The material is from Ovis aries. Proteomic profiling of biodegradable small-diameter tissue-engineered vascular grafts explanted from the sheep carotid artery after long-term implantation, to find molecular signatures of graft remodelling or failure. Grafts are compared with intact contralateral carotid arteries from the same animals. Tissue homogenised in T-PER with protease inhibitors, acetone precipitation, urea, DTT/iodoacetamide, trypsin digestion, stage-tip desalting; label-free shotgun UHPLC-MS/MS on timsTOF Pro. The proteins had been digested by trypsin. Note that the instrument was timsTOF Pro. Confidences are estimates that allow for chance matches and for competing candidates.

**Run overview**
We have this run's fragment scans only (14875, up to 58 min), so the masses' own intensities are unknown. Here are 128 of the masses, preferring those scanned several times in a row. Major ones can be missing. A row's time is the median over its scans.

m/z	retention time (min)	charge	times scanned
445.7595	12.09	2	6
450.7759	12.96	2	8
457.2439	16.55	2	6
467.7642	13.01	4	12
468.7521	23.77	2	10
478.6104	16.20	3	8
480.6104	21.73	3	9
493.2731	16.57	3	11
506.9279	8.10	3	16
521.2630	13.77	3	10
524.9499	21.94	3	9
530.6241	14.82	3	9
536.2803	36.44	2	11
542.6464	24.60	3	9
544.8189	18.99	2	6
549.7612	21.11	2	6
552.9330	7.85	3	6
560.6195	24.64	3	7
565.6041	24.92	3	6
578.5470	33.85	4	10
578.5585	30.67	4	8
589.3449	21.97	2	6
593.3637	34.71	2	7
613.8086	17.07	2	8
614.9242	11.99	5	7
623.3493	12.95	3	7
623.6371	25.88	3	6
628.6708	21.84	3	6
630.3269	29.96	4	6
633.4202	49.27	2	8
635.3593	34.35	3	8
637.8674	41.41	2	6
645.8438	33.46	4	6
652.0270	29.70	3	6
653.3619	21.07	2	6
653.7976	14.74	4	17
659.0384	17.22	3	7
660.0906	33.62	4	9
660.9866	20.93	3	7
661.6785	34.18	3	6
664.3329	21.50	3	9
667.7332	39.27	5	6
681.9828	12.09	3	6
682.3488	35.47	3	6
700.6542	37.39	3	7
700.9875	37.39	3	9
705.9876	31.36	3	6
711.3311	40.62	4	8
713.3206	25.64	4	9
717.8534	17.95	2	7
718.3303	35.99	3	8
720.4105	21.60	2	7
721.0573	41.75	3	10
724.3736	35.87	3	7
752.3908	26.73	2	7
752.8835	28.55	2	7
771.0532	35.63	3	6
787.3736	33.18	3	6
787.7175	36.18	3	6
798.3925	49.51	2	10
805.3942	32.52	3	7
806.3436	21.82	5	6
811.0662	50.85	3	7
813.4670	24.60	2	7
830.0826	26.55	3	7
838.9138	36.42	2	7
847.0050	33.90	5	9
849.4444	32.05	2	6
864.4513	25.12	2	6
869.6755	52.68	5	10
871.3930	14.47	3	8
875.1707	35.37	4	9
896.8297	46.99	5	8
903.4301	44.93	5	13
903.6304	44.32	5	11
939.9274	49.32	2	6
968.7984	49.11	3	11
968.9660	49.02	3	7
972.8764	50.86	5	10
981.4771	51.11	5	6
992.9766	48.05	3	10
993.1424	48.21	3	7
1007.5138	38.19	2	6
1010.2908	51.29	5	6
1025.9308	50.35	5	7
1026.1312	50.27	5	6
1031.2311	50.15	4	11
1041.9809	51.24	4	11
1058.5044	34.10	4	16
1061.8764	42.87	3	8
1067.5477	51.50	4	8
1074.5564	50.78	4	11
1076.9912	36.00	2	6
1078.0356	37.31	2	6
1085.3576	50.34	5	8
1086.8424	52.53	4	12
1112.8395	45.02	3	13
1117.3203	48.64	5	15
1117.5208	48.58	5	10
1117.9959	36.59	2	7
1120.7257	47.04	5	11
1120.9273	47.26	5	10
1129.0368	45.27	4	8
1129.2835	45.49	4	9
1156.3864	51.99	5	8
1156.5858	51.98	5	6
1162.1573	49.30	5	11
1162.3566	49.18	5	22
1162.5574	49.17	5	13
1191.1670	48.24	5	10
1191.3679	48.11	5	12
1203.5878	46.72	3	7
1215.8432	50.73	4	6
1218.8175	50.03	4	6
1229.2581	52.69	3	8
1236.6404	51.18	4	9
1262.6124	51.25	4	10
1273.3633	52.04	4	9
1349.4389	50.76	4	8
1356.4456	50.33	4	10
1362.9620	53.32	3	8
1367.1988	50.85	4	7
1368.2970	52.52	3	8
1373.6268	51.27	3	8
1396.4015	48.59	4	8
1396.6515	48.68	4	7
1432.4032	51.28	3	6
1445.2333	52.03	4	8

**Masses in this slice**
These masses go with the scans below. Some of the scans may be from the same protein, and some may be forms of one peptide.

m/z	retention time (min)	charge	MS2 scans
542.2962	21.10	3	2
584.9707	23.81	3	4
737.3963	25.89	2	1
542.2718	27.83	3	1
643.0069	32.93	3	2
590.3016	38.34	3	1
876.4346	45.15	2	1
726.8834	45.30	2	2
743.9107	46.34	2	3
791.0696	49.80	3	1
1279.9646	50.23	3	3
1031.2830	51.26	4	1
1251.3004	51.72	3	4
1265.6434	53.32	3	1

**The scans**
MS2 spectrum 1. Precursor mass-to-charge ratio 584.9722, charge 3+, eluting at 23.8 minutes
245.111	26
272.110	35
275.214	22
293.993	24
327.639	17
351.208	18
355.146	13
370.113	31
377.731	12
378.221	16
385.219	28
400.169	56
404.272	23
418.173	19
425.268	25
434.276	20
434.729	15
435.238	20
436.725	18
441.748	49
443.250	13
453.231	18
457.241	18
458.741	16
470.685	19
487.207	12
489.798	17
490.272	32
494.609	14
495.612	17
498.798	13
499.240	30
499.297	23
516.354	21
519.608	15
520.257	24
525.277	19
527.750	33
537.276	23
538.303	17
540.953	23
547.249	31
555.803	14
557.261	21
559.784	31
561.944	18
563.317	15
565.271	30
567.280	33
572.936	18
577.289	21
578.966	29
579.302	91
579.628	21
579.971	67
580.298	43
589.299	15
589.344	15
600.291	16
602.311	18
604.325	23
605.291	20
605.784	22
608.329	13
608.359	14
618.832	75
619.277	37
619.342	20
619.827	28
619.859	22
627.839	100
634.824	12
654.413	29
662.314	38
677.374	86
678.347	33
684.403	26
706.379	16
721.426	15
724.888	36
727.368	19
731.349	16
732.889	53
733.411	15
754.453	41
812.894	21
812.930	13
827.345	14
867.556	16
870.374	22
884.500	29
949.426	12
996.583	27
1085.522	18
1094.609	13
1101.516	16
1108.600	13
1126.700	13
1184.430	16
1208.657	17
Candidates: {"C[Pyro-carbamidomethyl]KQVEEELTHLQKK": "60%"}
From: a variant or close relative of Tropomyosin alpha-4 chain (JEQ12_009056, A0A6P3E0T4), if the peptide is right
Fragment matches:
m/z 272.11: b2
m/z 377.73: y6++
m/z 400.17: b3
m/z 425.27: y7-H2O++
m/z 434.28: y7++
m/z 487.21: internal VEEE
m/z 489.80: y8-H2O++
m/z 490.27: y8-NH3++
m/z 498.80: y8++
m/z 499.24: b4
m/z 516.35: y4
m/z 563.32: y9++
m/z 578.97: precursor-H2O+++
m/z 579.30: precursor-NH3+++
m/z 618.83: y10-H2O++
m/z 619.28: b10++
m/z 627.84: y10++
m/z 677.37: y11++
m/z 731.35: b12-NH3++
m/z 732.89: y12-NH3++
m/z 754.45: y6
m/z 867.56: y7
m/z 996.58: y8
m/z 1108.60: y9-NH3

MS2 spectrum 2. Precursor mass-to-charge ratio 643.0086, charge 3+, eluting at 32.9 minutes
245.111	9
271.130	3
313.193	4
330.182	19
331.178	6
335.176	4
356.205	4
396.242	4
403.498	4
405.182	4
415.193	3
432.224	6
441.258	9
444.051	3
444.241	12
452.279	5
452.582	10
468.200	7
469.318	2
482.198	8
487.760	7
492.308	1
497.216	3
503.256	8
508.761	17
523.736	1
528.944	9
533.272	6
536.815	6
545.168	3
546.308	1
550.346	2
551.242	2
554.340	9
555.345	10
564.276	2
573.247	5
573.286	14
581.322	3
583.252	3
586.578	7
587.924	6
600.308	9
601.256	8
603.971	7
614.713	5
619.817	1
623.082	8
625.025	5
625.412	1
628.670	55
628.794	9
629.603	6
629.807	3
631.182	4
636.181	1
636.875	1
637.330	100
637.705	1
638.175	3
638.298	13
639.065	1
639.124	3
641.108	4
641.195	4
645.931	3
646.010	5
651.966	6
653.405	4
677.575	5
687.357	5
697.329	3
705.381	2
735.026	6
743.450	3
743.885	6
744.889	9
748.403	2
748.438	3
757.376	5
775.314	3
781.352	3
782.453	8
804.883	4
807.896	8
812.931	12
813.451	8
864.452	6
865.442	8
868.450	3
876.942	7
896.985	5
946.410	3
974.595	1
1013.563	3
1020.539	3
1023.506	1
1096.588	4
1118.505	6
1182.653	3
Candidates: {"[Carbamyl]-RIQLVEEELDRAQER": "85%"}
From: Tropomyosin alpha-4 chain (JEQ12_009056, A0A6P3E0T4)
Fragment matches:
m/z 313.19: b2
m/z 330.18: y5++
m/z 356.21: internal RAQ
m/z 415.19: y3-NH3
m/z 432.22: y3
m/z 441.26: b3
m/z 444.24: y7++
m/z 503.26: y4
m/z 508.76: y8++
m/z 554.34: b4
m/z 564.28: y9-H2O++
m/z 573.29: y9++
m/z 625.41: a5
m/z 628.79: y10-H2O++
m/z 637.33: precursor-NH3+++
m/z 653.41: b5
m/z 743.89: y12++
m/z 748.40: b12++
m/z 782.45: b6
m/z 807.90: y13++
m/z 864.45: y14++
m/z 868.45: b14-NH3++
m/z 876.94: b14++
m/z 1023.51: b8-NH3

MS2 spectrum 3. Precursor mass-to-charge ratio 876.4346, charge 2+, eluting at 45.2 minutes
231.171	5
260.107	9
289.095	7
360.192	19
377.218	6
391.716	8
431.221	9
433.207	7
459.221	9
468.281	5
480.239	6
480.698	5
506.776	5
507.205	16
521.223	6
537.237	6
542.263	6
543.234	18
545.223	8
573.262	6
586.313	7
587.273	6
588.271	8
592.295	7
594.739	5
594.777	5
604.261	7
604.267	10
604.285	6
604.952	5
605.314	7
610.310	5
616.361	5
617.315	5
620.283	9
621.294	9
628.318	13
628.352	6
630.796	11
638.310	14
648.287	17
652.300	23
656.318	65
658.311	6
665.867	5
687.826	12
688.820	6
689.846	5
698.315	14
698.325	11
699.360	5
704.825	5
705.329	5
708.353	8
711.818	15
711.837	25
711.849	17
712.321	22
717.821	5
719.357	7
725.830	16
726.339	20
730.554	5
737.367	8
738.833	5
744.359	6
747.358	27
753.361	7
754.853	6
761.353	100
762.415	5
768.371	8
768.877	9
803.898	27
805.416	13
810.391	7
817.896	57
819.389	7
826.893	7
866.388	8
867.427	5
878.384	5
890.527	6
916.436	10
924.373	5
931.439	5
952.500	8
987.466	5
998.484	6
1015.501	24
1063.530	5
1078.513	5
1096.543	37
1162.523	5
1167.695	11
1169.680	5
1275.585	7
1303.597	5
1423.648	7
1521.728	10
Candidates: {"C[Pyro-carbamidomethyl]RDKLPYVC[Carbamidomethyl]QFAIV": "70%"}
From: C-type lectin domain-containing protein (JEQ12_008548, A0A835ZRB5), if the peptide is right
Fragment matches:
m/z 231.17: y2
m/z 360.19: internal PYV
m/z 507.21: internal C[Carbamidomethyl]QFA
m/z 543.23: b4
m/z 588.27: b9++
m/z 638.31: b5-H2O
m/z 652.30: b10++
m/z 656.32: b5
m/z 725.83: b11++
m/z 737.37: y6
m/z 761.35: b12++
m/z 817.90: b13++
m/z 867.43: precursor-H2O++
m/z 916.44: b7
m/z 998.48: b8-NH3
m/z 1015.50: b8
m/z 1096.54: y9
m/z 1303.60: b10

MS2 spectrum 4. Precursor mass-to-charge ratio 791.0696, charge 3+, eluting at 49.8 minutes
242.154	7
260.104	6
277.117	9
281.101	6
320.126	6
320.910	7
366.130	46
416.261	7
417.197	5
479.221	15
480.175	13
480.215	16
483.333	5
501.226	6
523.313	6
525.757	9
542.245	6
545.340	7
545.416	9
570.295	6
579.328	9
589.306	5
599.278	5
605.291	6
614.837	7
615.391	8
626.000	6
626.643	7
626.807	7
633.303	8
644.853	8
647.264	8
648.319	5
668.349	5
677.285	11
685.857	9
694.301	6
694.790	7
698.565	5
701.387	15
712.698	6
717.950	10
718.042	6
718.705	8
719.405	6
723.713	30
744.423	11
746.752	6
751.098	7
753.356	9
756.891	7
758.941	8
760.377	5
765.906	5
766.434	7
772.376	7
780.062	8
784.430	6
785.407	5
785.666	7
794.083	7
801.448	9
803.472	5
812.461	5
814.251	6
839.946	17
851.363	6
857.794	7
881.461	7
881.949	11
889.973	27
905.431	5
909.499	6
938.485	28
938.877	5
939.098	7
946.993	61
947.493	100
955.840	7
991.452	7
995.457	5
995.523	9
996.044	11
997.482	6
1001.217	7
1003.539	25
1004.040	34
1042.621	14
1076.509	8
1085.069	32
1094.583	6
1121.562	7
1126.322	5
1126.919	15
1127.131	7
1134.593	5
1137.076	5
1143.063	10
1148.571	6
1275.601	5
Candidates: {"SDYLNTFELMDKLGENLQLK": "99%"}
From: a variant or close relative of Isocitrate dehydrogenase [NADP] cytoplasmic (IDH1, Q6XUZ5)
Fragment matches:
m/z 366.13: b3
m/z 479.22: b4
m/z 579.33: y10++
m/z 615.39: y5
m/z 644.85: y11++
m/z 677.29: b6-NH3
m/z 694.30: b6
m/z 701.39: y12++
m/z 723.71: y18+++
m/z 744.42: y6
m/z 765.91: y13++
m/z 784.43: y7-NH3
m/z 801.45: y7
m/z 881.46: y15-NH3++
m/z 889.97: y15++
m/z 938.49: y16-NH3++
m/z 946.99: y16++
m/z 947.49: y16++ M+1
m/z 1003.54: y17++
m/z 1004.04: y17++ M+1
m/z 1042.62: y9
m/z 1085.07: y18++

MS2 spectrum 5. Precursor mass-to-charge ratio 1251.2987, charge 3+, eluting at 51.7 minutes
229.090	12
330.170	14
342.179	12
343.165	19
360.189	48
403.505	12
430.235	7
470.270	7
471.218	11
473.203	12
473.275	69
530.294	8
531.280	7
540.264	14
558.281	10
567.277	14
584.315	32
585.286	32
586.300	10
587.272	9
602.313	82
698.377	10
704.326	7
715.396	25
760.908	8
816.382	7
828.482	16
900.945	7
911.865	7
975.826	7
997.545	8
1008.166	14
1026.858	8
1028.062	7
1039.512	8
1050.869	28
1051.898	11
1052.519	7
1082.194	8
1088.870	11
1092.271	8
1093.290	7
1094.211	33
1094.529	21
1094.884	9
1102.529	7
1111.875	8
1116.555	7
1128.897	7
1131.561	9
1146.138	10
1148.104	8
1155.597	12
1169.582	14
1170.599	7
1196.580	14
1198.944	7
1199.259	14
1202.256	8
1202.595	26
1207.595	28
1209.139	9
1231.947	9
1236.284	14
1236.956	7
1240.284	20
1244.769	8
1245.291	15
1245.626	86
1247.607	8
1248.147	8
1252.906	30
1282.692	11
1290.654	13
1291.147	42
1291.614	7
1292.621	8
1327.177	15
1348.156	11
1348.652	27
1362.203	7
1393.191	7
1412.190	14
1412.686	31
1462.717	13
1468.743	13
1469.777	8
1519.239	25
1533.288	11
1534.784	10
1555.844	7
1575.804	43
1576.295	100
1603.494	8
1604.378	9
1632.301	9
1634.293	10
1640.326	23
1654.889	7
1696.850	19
Candidates: {"TIDDLEETLASAKEENVEIHQTLDQTLLELNNL": "90%"}
From: Tropomyosin alpha-4 chain (JEQ12_009056, A0A6P3E0T4)
Fragment matches:
m/z 330.17: b3
m/z 342.18: y3-H2O
m/z 343.17: y3-NH3
m/z 360.19: y3
m/z 471.22: internal ELNN
m/z 473.28: y4
m/z 540.26: b5-H2O
m/z 558.28: b5
m/z 584.32: y5-H2O
m/z 585.29: y5-NH3
m/z 602.31: y5
m/z 698.38: y6-NH3
m/z 715.40: y6
m/z 828.48: y7
m/z 1155.60: y10-NH3
m/z 1245.29: precursor-H2O+++
m/z 1245.63: precursor-NH3+++
m/z 1290.65: b23++
m/z 1348.16: b24++
m/z 1348.65: b24++ M+1
m/z 1412.19: b25++
m/z 1412.69: b25++ M+1
m/z 1462.72: b26++
m/z 1468.74: y26++
m/z 1519.24: b27++
m/z 1533.29: y27++
m/z 1575.80: b28++
m/z 1576.30: b28++ M+1
m/z 1640.33: b29++
m/z 1696.85: b30++

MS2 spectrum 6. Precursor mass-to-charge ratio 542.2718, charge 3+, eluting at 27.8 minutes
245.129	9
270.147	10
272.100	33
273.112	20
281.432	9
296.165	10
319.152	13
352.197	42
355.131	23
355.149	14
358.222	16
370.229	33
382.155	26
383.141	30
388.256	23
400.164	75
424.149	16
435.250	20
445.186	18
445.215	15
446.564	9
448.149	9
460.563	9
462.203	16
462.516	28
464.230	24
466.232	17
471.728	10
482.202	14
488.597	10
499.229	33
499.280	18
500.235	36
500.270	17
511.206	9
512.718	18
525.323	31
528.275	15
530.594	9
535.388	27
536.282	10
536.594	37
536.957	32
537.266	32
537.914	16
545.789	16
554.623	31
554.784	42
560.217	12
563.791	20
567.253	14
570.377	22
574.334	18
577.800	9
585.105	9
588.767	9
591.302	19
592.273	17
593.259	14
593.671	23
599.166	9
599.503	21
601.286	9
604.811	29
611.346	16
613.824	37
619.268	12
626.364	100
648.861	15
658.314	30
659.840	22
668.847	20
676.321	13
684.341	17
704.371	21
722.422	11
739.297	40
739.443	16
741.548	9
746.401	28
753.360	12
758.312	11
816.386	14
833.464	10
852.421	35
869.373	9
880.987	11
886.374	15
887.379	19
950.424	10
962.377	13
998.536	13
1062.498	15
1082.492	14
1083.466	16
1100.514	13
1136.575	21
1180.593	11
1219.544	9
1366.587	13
Candidates: {"C[Carbamidomethyl]KQ[Ammonia-loss]VEEELTHLQK": "65%"}
From: a variant or close relative of Tropomyosin alpha-4 chain (JEQ12_009056, A0A6P3E0T4), if the peptide is right
Fragment matches:
m/z 352.20: internal LTH
m/z 370.23: y6++
m/z 382.16: b3-H2O
m/z 383.14: b3-NH3
m/z 388.26: y3
m/z 400.16: b3
m/z 482.20: b4-NH3
m/z 499.23: b4
m/z 500.24: b8++
m/z 525.32: y4
m/z 536.59: precursor-NH3+++
m/z 554.78: y9-H2O++
m/z 563.79: y9++
m/z 604.81: y10-NH3++
m/z 619.27: b10++
m/z 626.36: y5
m/z 659.84: y11-H2O++
m/z 668.85: y11++
m/z 722.42: y6-NH3
m/z 739.30: b6-H2O
m/z 739.44: y6
m/z 886.37: b7
m/z 1082.49: b9-H2O
m/z 1083.47: b9-NH3
m/z 1100.51: b9
m/z 1219.54: b10-H2O

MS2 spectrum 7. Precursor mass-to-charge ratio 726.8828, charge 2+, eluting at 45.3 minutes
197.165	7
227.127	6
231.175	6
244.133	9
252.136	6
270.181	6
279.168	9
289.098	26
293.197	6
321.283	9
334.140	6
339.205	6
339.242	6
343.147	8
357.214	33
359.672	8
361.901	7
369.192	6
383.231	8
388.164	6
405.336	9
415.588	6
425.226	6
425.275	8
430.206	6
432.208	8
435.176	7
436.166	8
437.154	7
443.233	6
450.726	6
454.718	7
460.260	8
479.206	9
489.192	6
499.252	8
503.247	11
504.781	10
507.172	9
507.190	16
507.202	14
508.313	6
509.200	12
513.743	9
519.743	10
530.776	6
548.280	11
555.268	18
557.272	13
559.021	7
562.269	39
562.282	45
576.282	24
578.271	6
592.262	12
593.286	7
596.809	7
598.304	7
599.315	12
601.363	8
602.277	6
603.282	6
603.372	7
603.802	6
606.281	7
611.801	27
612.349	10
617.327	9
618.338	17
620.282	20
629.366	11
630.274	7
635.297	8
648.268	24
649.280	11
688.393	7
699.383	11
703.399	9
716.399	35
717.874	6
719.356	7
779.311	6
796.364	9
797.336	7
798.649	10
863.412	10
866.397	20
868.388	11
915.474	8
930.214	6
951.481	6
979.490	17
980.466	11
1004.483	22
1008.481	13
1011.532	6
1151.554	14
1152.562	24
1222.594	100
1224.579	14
Candidates: {"DKLPYVC[Carbamidomethyl]QFAIV": "99%"}
From: C-type lectin domain-containing protein (JEQ12_008548, A0A835ZRB5)
Fragment matches:
m/z 244.13: b2
m/z 339.21: b3-H2O
m/z 339.24: internal KLP
m/z 357.21: b3
m/z 388.16: internal VC[Carbamidomethyl]Q
m/z 430.21: b7-NH3++
m/z 436.17: internal C[Carbamidomethyl]QF
m/z 507.20: internal C[Carbamidomethyl]QFA
m/z 576.28: b9++
m/z 599.32: b5-H2O
m/z 603.28: b10-NH3++
m/z 611.80: b10++
m/z 617.33: b5
m/z 716.40: b6
m/z 717.87: precursor-H2O++
m/z 1004.48: b8
m/z 1151.55: b9
m/z 1222.59: b10

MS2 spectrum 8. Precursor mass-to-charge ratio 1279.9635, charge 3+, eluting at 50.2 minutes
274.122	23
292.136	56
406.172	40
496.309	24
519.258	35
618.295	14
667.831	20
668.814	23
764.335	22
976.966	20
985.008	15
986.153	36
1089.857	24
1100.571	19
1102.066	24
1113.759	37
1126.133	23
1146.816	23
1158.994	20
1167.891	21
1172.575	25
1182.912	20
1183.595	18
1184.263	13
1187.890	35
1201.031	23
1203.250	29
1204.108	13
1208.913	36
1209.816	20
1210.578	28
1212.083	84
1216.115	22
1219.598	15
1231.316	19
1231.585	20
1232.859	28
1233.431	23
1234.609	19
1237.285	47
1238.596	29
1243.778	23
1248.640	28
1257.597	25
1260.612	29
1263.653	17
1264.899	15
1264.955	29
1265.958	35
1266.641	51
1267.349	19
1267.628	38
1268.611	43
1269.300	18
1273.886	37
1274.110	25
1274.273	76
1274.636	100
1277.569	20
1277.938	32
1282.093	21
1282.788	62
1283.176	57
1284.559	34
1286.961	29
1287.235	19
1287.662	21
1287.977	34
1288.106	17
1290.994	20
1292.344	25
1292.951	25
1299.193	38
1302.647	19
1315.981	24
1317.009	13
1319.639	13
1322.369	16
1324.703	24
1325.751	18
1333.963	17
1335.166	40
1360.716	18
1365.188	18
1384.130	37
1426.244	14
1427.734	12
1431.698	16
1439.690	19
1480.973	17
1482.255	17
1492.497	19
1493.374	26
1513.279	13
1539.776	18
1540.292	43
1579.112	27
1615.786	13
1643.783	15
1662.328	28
Candidates: {"TIDDLEEK[Carbamyl]LAQAKEENVGLHQTLDQTLNELNC[Carbamidomethyl]I": "40%"}
From: a variant or close relative of Tropomyosin alpha-4 chain (JEQ12_009056, A0A6P3E0T4), if the peptide is right
Fragment matches:
m/z 274.12: y2-H2O
m/z 292.14: y2
m/z 406.17: y3
m/z 519.26: y4
m/z 976.97: b17-NH3++
m/z 1234.61: y21++
m/z 1274.27: precursor-NH3+++
m/z 1426.24: y25++
m/z 1431.70: b25++
m/z 1482.26: b26++

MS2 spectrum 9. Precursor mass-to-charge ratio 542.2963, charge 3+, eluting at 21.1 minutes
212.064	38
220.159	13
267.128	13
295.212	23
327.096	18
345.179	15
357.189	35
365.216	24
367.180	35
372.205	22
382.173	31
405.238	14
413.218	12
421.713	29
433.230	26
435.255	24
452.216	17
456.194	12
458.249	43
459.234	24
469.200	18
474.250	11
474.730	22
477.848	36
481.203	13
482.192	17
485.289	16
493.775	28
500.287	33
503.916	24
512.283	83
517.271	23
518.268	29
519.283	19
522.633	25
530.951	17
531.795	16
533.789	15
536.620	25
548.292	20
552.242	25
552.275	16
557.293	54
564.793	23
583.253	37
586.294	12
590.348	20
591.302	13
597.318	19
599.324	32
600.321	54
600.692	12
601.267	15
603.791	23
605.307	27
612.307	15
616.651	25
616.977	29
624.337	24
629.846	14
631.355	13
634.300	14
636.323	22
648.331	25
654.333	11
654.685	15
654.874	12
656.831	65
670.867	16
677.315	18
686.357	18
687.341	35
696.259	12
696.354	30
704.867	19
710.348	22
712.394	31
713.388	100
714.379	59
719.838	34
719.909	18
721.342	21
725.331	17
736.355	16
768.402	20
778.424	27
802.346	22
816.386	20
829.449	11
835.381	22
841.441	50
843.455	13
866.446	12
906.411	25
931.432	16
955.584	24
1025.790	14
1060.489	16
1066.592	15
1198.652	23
Candidates: {"AKLDNNKELSFFAK": "90%"}
From: Isocitrate dehydrogenase [NADP] cytoplasmic (IDH1, Q6XUZ5)
Fragment matches:
m/z 295.21: b3-H2O
m/z 365.22: y3
m/z 512.28: y4
m/z 533.79: y9-NH3++
m/z 536.62: precursor-NH3+++
m/z 548.29: b10-H2O++
m/z 557.29: b10++
m/z 599.32: y5
m/z 656.83: y11++
m/z 704.87: y12-NH3++
m/z 712.39: y6
m/z 768.40: y13-H2O++
m/z 841.44: y7

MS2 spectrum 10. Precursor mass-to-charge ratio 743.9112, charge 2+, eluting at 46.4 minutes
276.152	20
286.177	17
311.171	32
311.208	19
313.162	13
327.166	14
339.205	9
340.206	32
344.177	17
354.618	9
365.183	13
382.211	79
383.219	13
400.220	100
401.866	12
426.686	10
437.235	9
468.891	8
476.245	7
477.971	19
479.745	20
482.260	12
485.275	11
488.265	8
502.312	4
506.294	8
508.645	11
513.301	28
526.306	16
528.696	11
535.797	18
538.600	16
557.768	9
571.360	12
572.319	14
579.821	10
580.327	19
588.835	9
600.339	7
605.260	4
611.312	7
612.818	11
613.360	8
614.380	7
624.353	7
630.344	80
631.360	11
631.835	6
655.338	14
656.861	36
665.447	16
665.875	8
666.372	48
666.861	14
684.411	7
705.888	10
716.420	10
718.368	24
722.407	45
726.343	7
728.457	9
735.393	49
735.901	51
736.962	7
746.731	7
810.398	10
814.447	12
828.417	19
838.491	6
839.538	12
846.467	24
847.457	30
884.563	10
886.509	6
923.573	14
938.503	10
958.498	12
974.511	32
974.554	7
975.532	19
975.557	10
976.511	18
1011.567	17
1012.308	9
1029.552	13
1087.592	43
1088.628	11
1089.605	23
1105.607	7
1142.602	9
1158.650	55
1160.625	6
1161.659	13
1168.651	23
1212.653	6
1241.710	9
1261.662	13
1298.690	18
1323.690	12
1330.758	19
Candidates: {"[Carbamyl]-LATALQKLEEAEK": "90%"}
From: Tropomyosin alpha-4 chain (JEQ12_009056, A0A6P3E0T4)
Fragment matches:
m/z 276.15: y2
m/z 286.18: internal TAL
m/z 311.17: b3-H2O
m/z 382.21: b4-H2O
m/z 400.22: b4
m/z 506.29: b9++
m/z 513.30: b5
m/z 535.80: y9-NH3++
m/z 579.82: y10++
m/z 630.34: y11++
m/z 656.86: y12-H2O++
m/z 665.88: y12++
m/z 718.37: y6
m/z 735.39: precursor-NH3++
m/z 735.90: precursor-NH3++ M+1
m/z 846.47: y7
m/z 974.51: y8
m/z 1011.57: b9
m/z 1087.59: y9
m/z 1158.65: y10
m/z 1323.69: b12-NH3

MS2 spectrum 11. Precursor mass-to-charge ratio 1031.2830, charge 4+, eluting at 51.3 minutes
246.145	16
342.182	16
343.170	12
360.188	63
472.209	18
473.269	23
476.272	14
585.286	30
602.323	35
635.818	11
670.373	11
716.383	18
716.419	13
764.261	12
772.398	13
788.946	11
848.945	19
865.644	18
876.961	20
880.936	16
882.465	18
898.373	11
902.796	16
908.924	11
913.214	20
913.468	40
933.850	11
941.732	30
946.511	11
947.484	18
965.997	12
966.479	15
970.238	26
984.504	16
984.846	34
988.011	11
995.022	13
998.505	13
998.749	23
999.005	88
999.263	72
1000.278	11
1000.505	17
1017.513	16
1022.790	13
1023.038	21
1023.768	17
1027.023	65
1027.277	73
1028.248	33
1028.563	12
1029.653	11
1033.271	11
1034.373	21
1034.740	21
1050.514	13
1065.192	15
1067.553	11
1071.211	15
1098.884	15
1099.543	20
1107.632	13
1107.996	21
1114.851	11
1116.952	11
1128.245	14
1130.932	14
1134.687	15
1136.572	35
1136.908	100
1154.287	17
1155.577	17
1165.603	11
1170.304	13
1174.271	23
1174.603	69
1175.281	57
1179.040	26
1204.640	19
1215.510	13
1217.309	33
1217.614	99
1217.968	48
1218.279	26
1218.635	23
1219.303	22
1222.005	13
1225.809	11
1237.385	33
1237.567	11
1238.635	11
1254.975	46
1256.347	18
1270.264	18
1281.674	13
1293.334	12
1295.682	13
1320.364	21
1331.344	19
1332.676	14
Against scan 5, this peptide measures about 370.23 Da heavier. Recurring here: that scan's y3, y4 and y5.
Candidates: {"LEKTIDDLEETLASAKEENVEIHQTLDQTLLELNNL": "90%"}
From: Tropomyosin alpha-4 chain (JEQ12_009056, A0A6P3E0T4)
Fragment matches:
m/z 246.15: y2
m/z 342.18: b6-NH3++
m/z 360.19: y3
m/z 473.27: y4
m/z 585.29: y5-NH3
m/z 602.32: y5
m/z 635.82: b11-NH3++
m/z 947.48: y16++
m/z 988.01: y17-H2O++
m/z 1027.02: precursor-NH3++++
m/z 1027.28: precursor-NH3++++ M+1
m/z 1065.19: b28+++
m/z 1098.88: b29+++
m/z 1136.57: b30+++
m/z 1136.91: b30+++ M+1
m/z 1155.58: y10-NH3
m/z 1174.27: b31+++
m/z 1174.60: y20-NH3++
m/z 1217.61: y32+++
m/z 1238.64: y21-NH3++
m/z 1254.98: b33+++

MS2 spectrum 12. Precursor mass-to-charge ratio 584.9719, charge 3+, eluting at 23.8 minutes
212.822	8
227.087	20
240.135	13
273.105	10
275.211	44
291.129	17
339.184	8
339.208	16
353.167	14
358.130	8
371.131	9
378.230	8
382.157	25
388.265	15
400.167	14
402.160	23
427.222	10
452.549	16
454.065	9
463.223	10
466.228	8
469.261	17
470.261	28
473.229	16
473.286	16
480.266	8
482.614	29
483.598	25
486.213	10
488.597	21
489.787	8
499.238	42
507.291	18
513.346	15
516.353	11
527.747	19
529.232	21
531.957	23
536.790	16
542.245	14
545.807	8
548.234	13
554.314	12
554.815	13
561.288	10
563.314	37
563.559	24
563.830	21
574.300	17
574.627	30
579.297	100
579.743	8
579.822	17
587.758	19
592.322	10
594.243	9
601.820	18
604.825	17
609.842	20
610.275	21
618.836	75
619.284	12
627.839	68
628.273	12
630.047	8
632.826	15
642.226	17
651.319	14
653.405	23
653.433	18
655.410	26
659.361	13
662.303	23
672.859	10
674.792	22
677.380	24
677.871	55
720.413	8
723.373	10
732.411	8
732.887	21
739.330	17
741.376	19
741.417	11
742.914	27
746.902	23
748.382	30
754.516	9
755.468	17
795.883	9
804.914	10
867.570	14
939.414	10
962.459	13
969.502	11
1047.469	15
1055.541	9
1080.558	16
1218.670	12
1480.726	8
Candidates: {"C[Carbamidomethyl]KQ[Ammonia-loss]VEEELTHLQKK": "35%"}
From: a variant or close relative of Tropomyosin alpha-4 chain (JEQ12_009056, A0A6P3E0T4), if the peptide is right
Fragment matches:
m/z 275.21: y2
m/z 382.16: b3-H2O
m/z 400.17: b3
m/z 473.23: internal EELT
m/z 489.79: y8-H2O++
m/z 499.24: b4
m/z 516.35: y4
m/z 542.25: b9-NH3++
m/z 554.31: y9-H2O++
m/z 554.82: y9-H2O++ M+1
m/z 563.31: y9++
m/z 579.30: precursor-NH3+++
m/z 610.28: b5-H2O
m/z 618.84: y10-H2O++
m/z 619.28: b10++
m/z 627.84: y10++
m/z 628.27: b5
m/z 653.41: y5
m/z 677.38: y11++
m/z 732.89: y12++

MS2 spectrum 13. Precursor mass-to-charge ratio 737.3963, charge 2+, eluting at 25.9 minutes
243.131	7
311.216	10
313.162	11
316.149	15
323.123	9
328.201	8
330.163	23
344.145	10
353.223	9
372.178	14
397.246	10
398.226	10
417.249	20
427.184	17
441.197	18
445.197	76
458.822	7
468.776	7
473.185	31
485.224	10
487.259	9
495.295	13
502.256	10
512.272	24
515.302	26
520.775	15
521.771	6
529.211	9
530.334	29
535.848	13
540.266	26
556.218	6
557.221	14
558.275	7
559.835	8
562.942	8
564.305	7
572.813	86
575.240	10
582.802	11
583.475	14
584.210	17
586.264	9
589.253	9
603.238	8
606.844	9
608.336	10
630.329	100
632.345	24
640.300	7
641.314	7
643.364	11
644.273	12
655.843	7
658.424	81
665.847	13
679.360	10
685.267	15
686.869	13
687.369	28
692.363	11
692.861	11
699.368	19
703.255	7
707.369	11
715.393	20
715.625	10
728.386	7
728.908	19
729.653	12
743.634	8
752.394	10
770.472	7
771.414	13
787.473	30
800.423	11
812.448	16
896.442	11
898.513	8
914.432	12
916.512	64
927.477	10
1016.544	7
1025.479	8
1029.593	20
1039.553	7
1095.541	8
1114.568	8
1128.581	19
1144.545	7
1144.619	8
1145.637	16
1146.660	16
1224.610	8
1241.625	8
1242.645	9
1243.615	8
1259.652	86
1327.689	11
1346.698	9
Candidates: {"TIDDLEEKLAQAK": "99%"}
From: a variant or close relative of Tropomyosin alpha-4 chain (JEQ12_009056, A0A6P3E0T4)
Fragment matches:
m/z 328.20: y3-H2O
m/z 330.16: b3
m/z 344.15: internal IDD
m/z 372.18: internal LEE
m/z 417.25: y4
m/z 427.18: b4-H2O
m/z 445.20: b4
m/z 515.30: y9++
m/z 530.33: y5
m/z 540.27: b5-H2O
m/z 558.28: b5
m/z 564.31: y10-NH3++
m/z 572.81: y10++
m/z 630.33: y11++
m/z 658.42: y6
m/z 686.87: y12++
m/z 728.39: precursor-H2O++
m/z 787.47: y7
m/z 898.51: y8-H2O
m/z 916.51: y8
m/z 1029.59: y9
m/z 1128.58: b10
m/z 1144.62: y10
m/z 1241.63: y11-H2O
m/z 1242.65: y11-NH3
m/z 1259.65: y11
m/z 1327.69: b12

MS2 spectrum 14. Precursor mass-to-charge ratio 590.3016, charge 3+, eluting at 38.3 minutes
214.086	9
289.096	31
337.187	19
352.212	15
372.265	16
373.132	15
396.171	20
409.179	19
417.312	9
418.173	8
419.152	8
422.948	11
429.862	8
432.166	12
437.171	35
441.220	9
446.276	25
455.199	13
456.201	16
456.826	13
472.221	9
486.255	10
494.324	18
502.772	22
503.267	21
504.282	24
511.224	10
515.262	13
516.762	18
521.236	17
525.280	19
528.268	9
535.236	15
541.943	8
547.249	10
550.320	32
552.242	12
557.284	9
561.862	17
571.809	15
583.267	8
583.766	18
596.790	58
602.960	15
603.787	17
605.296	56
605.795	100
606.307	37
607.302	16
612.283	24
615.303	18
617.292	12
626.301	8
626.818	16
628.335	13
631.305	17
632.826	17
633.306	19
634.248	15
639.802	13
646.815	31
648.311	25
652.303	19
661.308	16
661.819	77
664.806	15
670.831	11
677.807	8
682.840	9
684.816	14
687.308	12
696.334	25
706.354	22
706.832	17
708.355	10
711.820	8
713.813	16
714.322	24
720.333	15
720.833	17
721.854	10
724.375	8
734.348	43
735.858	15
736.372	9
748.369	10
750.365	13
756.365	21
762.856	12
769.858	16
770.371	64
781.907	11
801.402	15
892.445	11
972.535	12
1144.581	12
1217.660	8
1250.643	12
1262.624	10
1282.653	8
Candidates: {"C[Carbamidomethyl]RDKLPYVC[Carbamidomethyl]QFAIV": "90%"}
From: C-type lectin domain-containing protein (JEQ12_008548, A0A835ZRB5)
Fragment matches:
m/z 432.17: b3
m/z 516.76: b8++
m/z 596.79: b9++
m/z 652.30: b10-NH3++
m/z 720.33: y6-NH3
m/z 734.35: b11++
m/z 769.86: b12++

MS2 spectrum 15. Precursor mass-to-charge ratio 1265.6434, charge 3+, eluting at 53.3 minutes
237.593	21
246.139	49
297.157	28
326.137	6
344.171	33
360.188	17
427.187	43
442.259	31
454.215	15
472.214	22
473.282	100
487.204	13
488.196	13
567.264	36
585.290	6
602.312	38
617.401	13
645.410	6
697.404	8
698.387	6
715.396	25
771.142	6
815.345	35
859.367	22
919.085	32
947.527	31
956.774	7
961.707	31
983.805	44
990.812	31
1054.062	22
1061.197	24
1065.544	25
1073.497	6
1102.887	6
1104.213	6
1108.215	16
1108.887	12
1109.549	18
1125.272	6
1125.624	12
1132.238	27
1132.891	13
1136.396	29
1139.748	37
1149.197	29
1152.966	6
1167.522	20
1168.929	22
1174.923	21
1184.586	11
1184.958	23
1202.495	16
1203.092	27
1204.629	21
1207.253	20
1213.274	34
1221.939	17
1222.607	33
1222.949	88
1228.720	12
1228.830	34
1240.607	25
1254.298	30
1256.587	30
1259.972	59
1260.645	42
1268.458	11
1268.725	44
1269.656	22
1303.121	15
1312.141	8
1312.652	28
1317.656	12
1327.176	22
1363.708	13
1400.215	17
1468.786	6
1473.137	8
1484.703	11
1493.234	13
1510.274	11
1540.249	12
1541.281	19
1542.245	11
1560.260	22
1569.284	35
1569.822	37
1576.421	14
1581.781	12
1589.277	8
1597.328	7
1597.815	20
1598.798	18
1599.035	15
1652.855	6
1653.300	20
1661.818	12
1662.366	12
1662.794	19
Candidates: {"[Carbamyl]-TIDDLEETLASAKEENVEIHQTLDQTLLELNNL": "30%"}
From: Tropomyosin alpha-4 chain (JEQ12_009056, A0A6P3E0T4), if the peptide is right
Fragment matches:
m/z 360.19: y3
m/z 488.20: b4
m/z 585.29: y5-NH3
m/z 602.31: y5
m/z 715.40: y6
m/z 859.37: b7
m/z 1054.06: y18++
m/z 1073.50: b9
m/z 1259.97: precursor-NH3+++
m/z 1303.12: b23-H2O++
m/z 1312.14: b23++
m/z 1317.66: y23-NH3++
m/z 1468.79: y26++
m/z 1589.28: y28-NH3++
m/z 1597.82: y28++
m/z 1653.30: b29-NH3++
m/z 1661.82: b29++

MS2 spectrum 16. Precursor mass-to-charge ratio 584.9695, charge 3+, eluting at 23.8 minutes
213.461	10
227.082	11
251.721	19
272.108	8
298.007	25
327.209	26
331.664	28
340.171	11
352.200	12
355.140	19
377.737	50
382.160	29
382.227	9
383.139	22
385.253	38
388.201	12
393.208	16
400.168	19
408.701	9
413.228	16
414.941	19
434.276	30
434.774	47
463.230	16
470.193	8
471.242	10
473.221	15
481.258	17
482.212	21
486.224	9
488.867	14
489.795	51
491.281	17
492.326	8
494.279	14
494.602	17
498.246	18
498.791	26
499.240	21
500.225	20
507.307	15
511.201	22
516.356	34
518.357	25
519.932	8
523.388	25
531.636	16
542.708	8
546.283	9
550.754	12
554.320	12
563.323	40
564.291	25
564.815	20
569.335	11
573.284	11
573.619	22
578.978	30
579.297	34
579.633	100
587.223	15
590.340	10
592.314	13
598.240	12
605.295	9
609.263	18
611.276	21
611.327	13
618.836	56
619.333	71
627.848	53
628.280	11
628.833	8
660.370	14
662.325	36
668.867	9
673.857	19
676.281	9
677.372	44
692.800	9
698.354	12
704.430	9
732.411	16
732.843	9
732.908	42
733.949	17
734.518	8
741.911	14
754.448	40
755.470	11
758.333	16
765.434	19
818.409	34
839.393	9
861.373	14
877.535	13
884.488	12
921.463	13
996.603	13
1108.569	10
Candidates: {"C[Pyro-carbamidomethyl]KQVEEELTHLQKK": "75%"}
From: a variant or close relative of Tropomyosin alpha-4 chain (JEQ12_009056, A0A6P3E0T4), if the peptide is right
Fragment matches:
m/z 272.11: b2
m/z 327.21: y5++
m/z 352.20: internal LTH
m/z 377.74: y6++
m/z 382.16: b3-H2O
m/z 383.14: b3-NH3
m/z 400.17: b3
m/z 434.28: y7++
m/z 471.24: a4
m/z 482.21: b4-NH3
m/z 486.22: internal QVEE
m/z 489.80: y8-H2O++
m/z 498.79: y8++
m/z 499.24: b4
m/z 500.23: b8++
m/z 507.31: internal HLQK
m/z 516.36: y4
m/z 550.75: b9++
m/z 554.32: y9-H2O++
m/z 563.32: y9++
m/z 578.98: precursor-H2O+++
m/z 579.30: precursor-NH3+++
m/z 618.84: y10-H2O++
m/z 619.33: y10-NH3++
m/z 627.85: y10++
m/z 628.28: b5
m/z 668.87: y11-NH3++
m/z 677.37: y11++
m/z 732.41: y12-H2O++
m/z 732.91: y12-NH3++
m/z 754.45: y6
m/z 996.60: y8

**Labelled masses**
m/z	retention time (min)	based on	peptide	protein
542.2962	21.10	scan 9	AKLDNNKELSFFAK	IDH1
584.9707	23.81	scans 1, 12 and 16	C[Pyro-carbamidomethyl]KQVEEELTHLQKK (uncertain)	a variant or close relative of Tropomyosin alpha-4 chain (A0A6P3E0T4), if the peptide is right
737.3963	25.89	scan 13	TIDDLEEKLAQAK	a variant or close relative of Tropomyosin alpha-4 chain (A0A6P3E0T4)
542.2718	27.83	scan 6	C[Carbamidomethyl]KQ[Ammonia-loss]VEEELTHLQK (uncertain)	a variant or close relative of Tropomyosin alpha-4 chain (A0A6P3E0T4), if the peptide is right
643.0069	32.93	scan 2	[Carbamyl]-RIQLVEEELDRAQER	Tropomyosin alpha-4 chain (A0A6P3E0T4)
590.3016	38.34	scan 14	C[Carbamidomethyl]RDKLPYVC[Carbamidomethyl]QFAIV	C-type lectin domain-containing protein (A0A835ZRB5)
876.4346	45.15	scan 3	C[Pyro-carbamidomethyl]RDKLPYVC[Carbamidomethyl]QFAIV (uncertain)	C-type lectin domain-containing protein (A0A835ZRB5), if the peptide is right
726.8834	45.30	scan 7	DKLPYVC[Carbamidomethyl]QFAIV	C-type lectin domain-containing protein (A0A835ZRB5)
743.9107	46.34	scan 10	[Carbamyl]-LATALQKLEEAEK	Tropomyosin alpha-4 chain (A0A6P3E0T4)
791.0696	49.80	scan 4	SDYLNTFELMDKLGENLQLK	a variant or close relative of IDH1
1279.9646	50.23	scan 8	TIDDLEEK[Carbamyl]LAQAKEENVGLHQTLDQTLNELNC[Carbamidomethyl]I (only a guess)	a variant or close relative of Tropomyosin alpha-4 chain (A0A6P3E0T4), if the peptide is right
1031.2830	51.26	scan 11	LEKTIDDLEETLASAKEENVEIHQTLDQTLLELNNL	Tropomyosin alpha-4 chain (A0A6P3E0T4)
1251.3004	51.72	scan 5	TIDDLEETLASAKEENVEIHQTLDQTLLELNNL	Tropomyosin alpha-4 chain (A0A6P3E0T4)
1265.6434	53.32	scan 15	[Carbamyl]-TIDDLEETLASAKEENVEIHQTLDQTLLELNNL (only a guess)	Tropomyosin alpha-4 chain (A0A6P3E0T4), if the peptide is right

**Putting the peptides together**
- Scans 2, 5, 10, 11 and 13: 5 peptides of Tropomyosin alpha-4 chain (JEQ12_009056, A0A6P3E0T4) or of its close relatives. Scans 1, 6, 8, 12, 15 and 16 may belong here too.
- Scans 4 and 9: 2 peptides of Isocitrate dehydrogenase [NADP] cytoplasmic (IDH1, Q6XUZ5) or of its close relatives.
- Scans 7 and 14: 2 peptides of C-type lectin domain-containing protein (JEQ12_008548, A0A835ZRB5). These scans cover residues 298-311 of its 311 residues. Scan 3 may belong here too.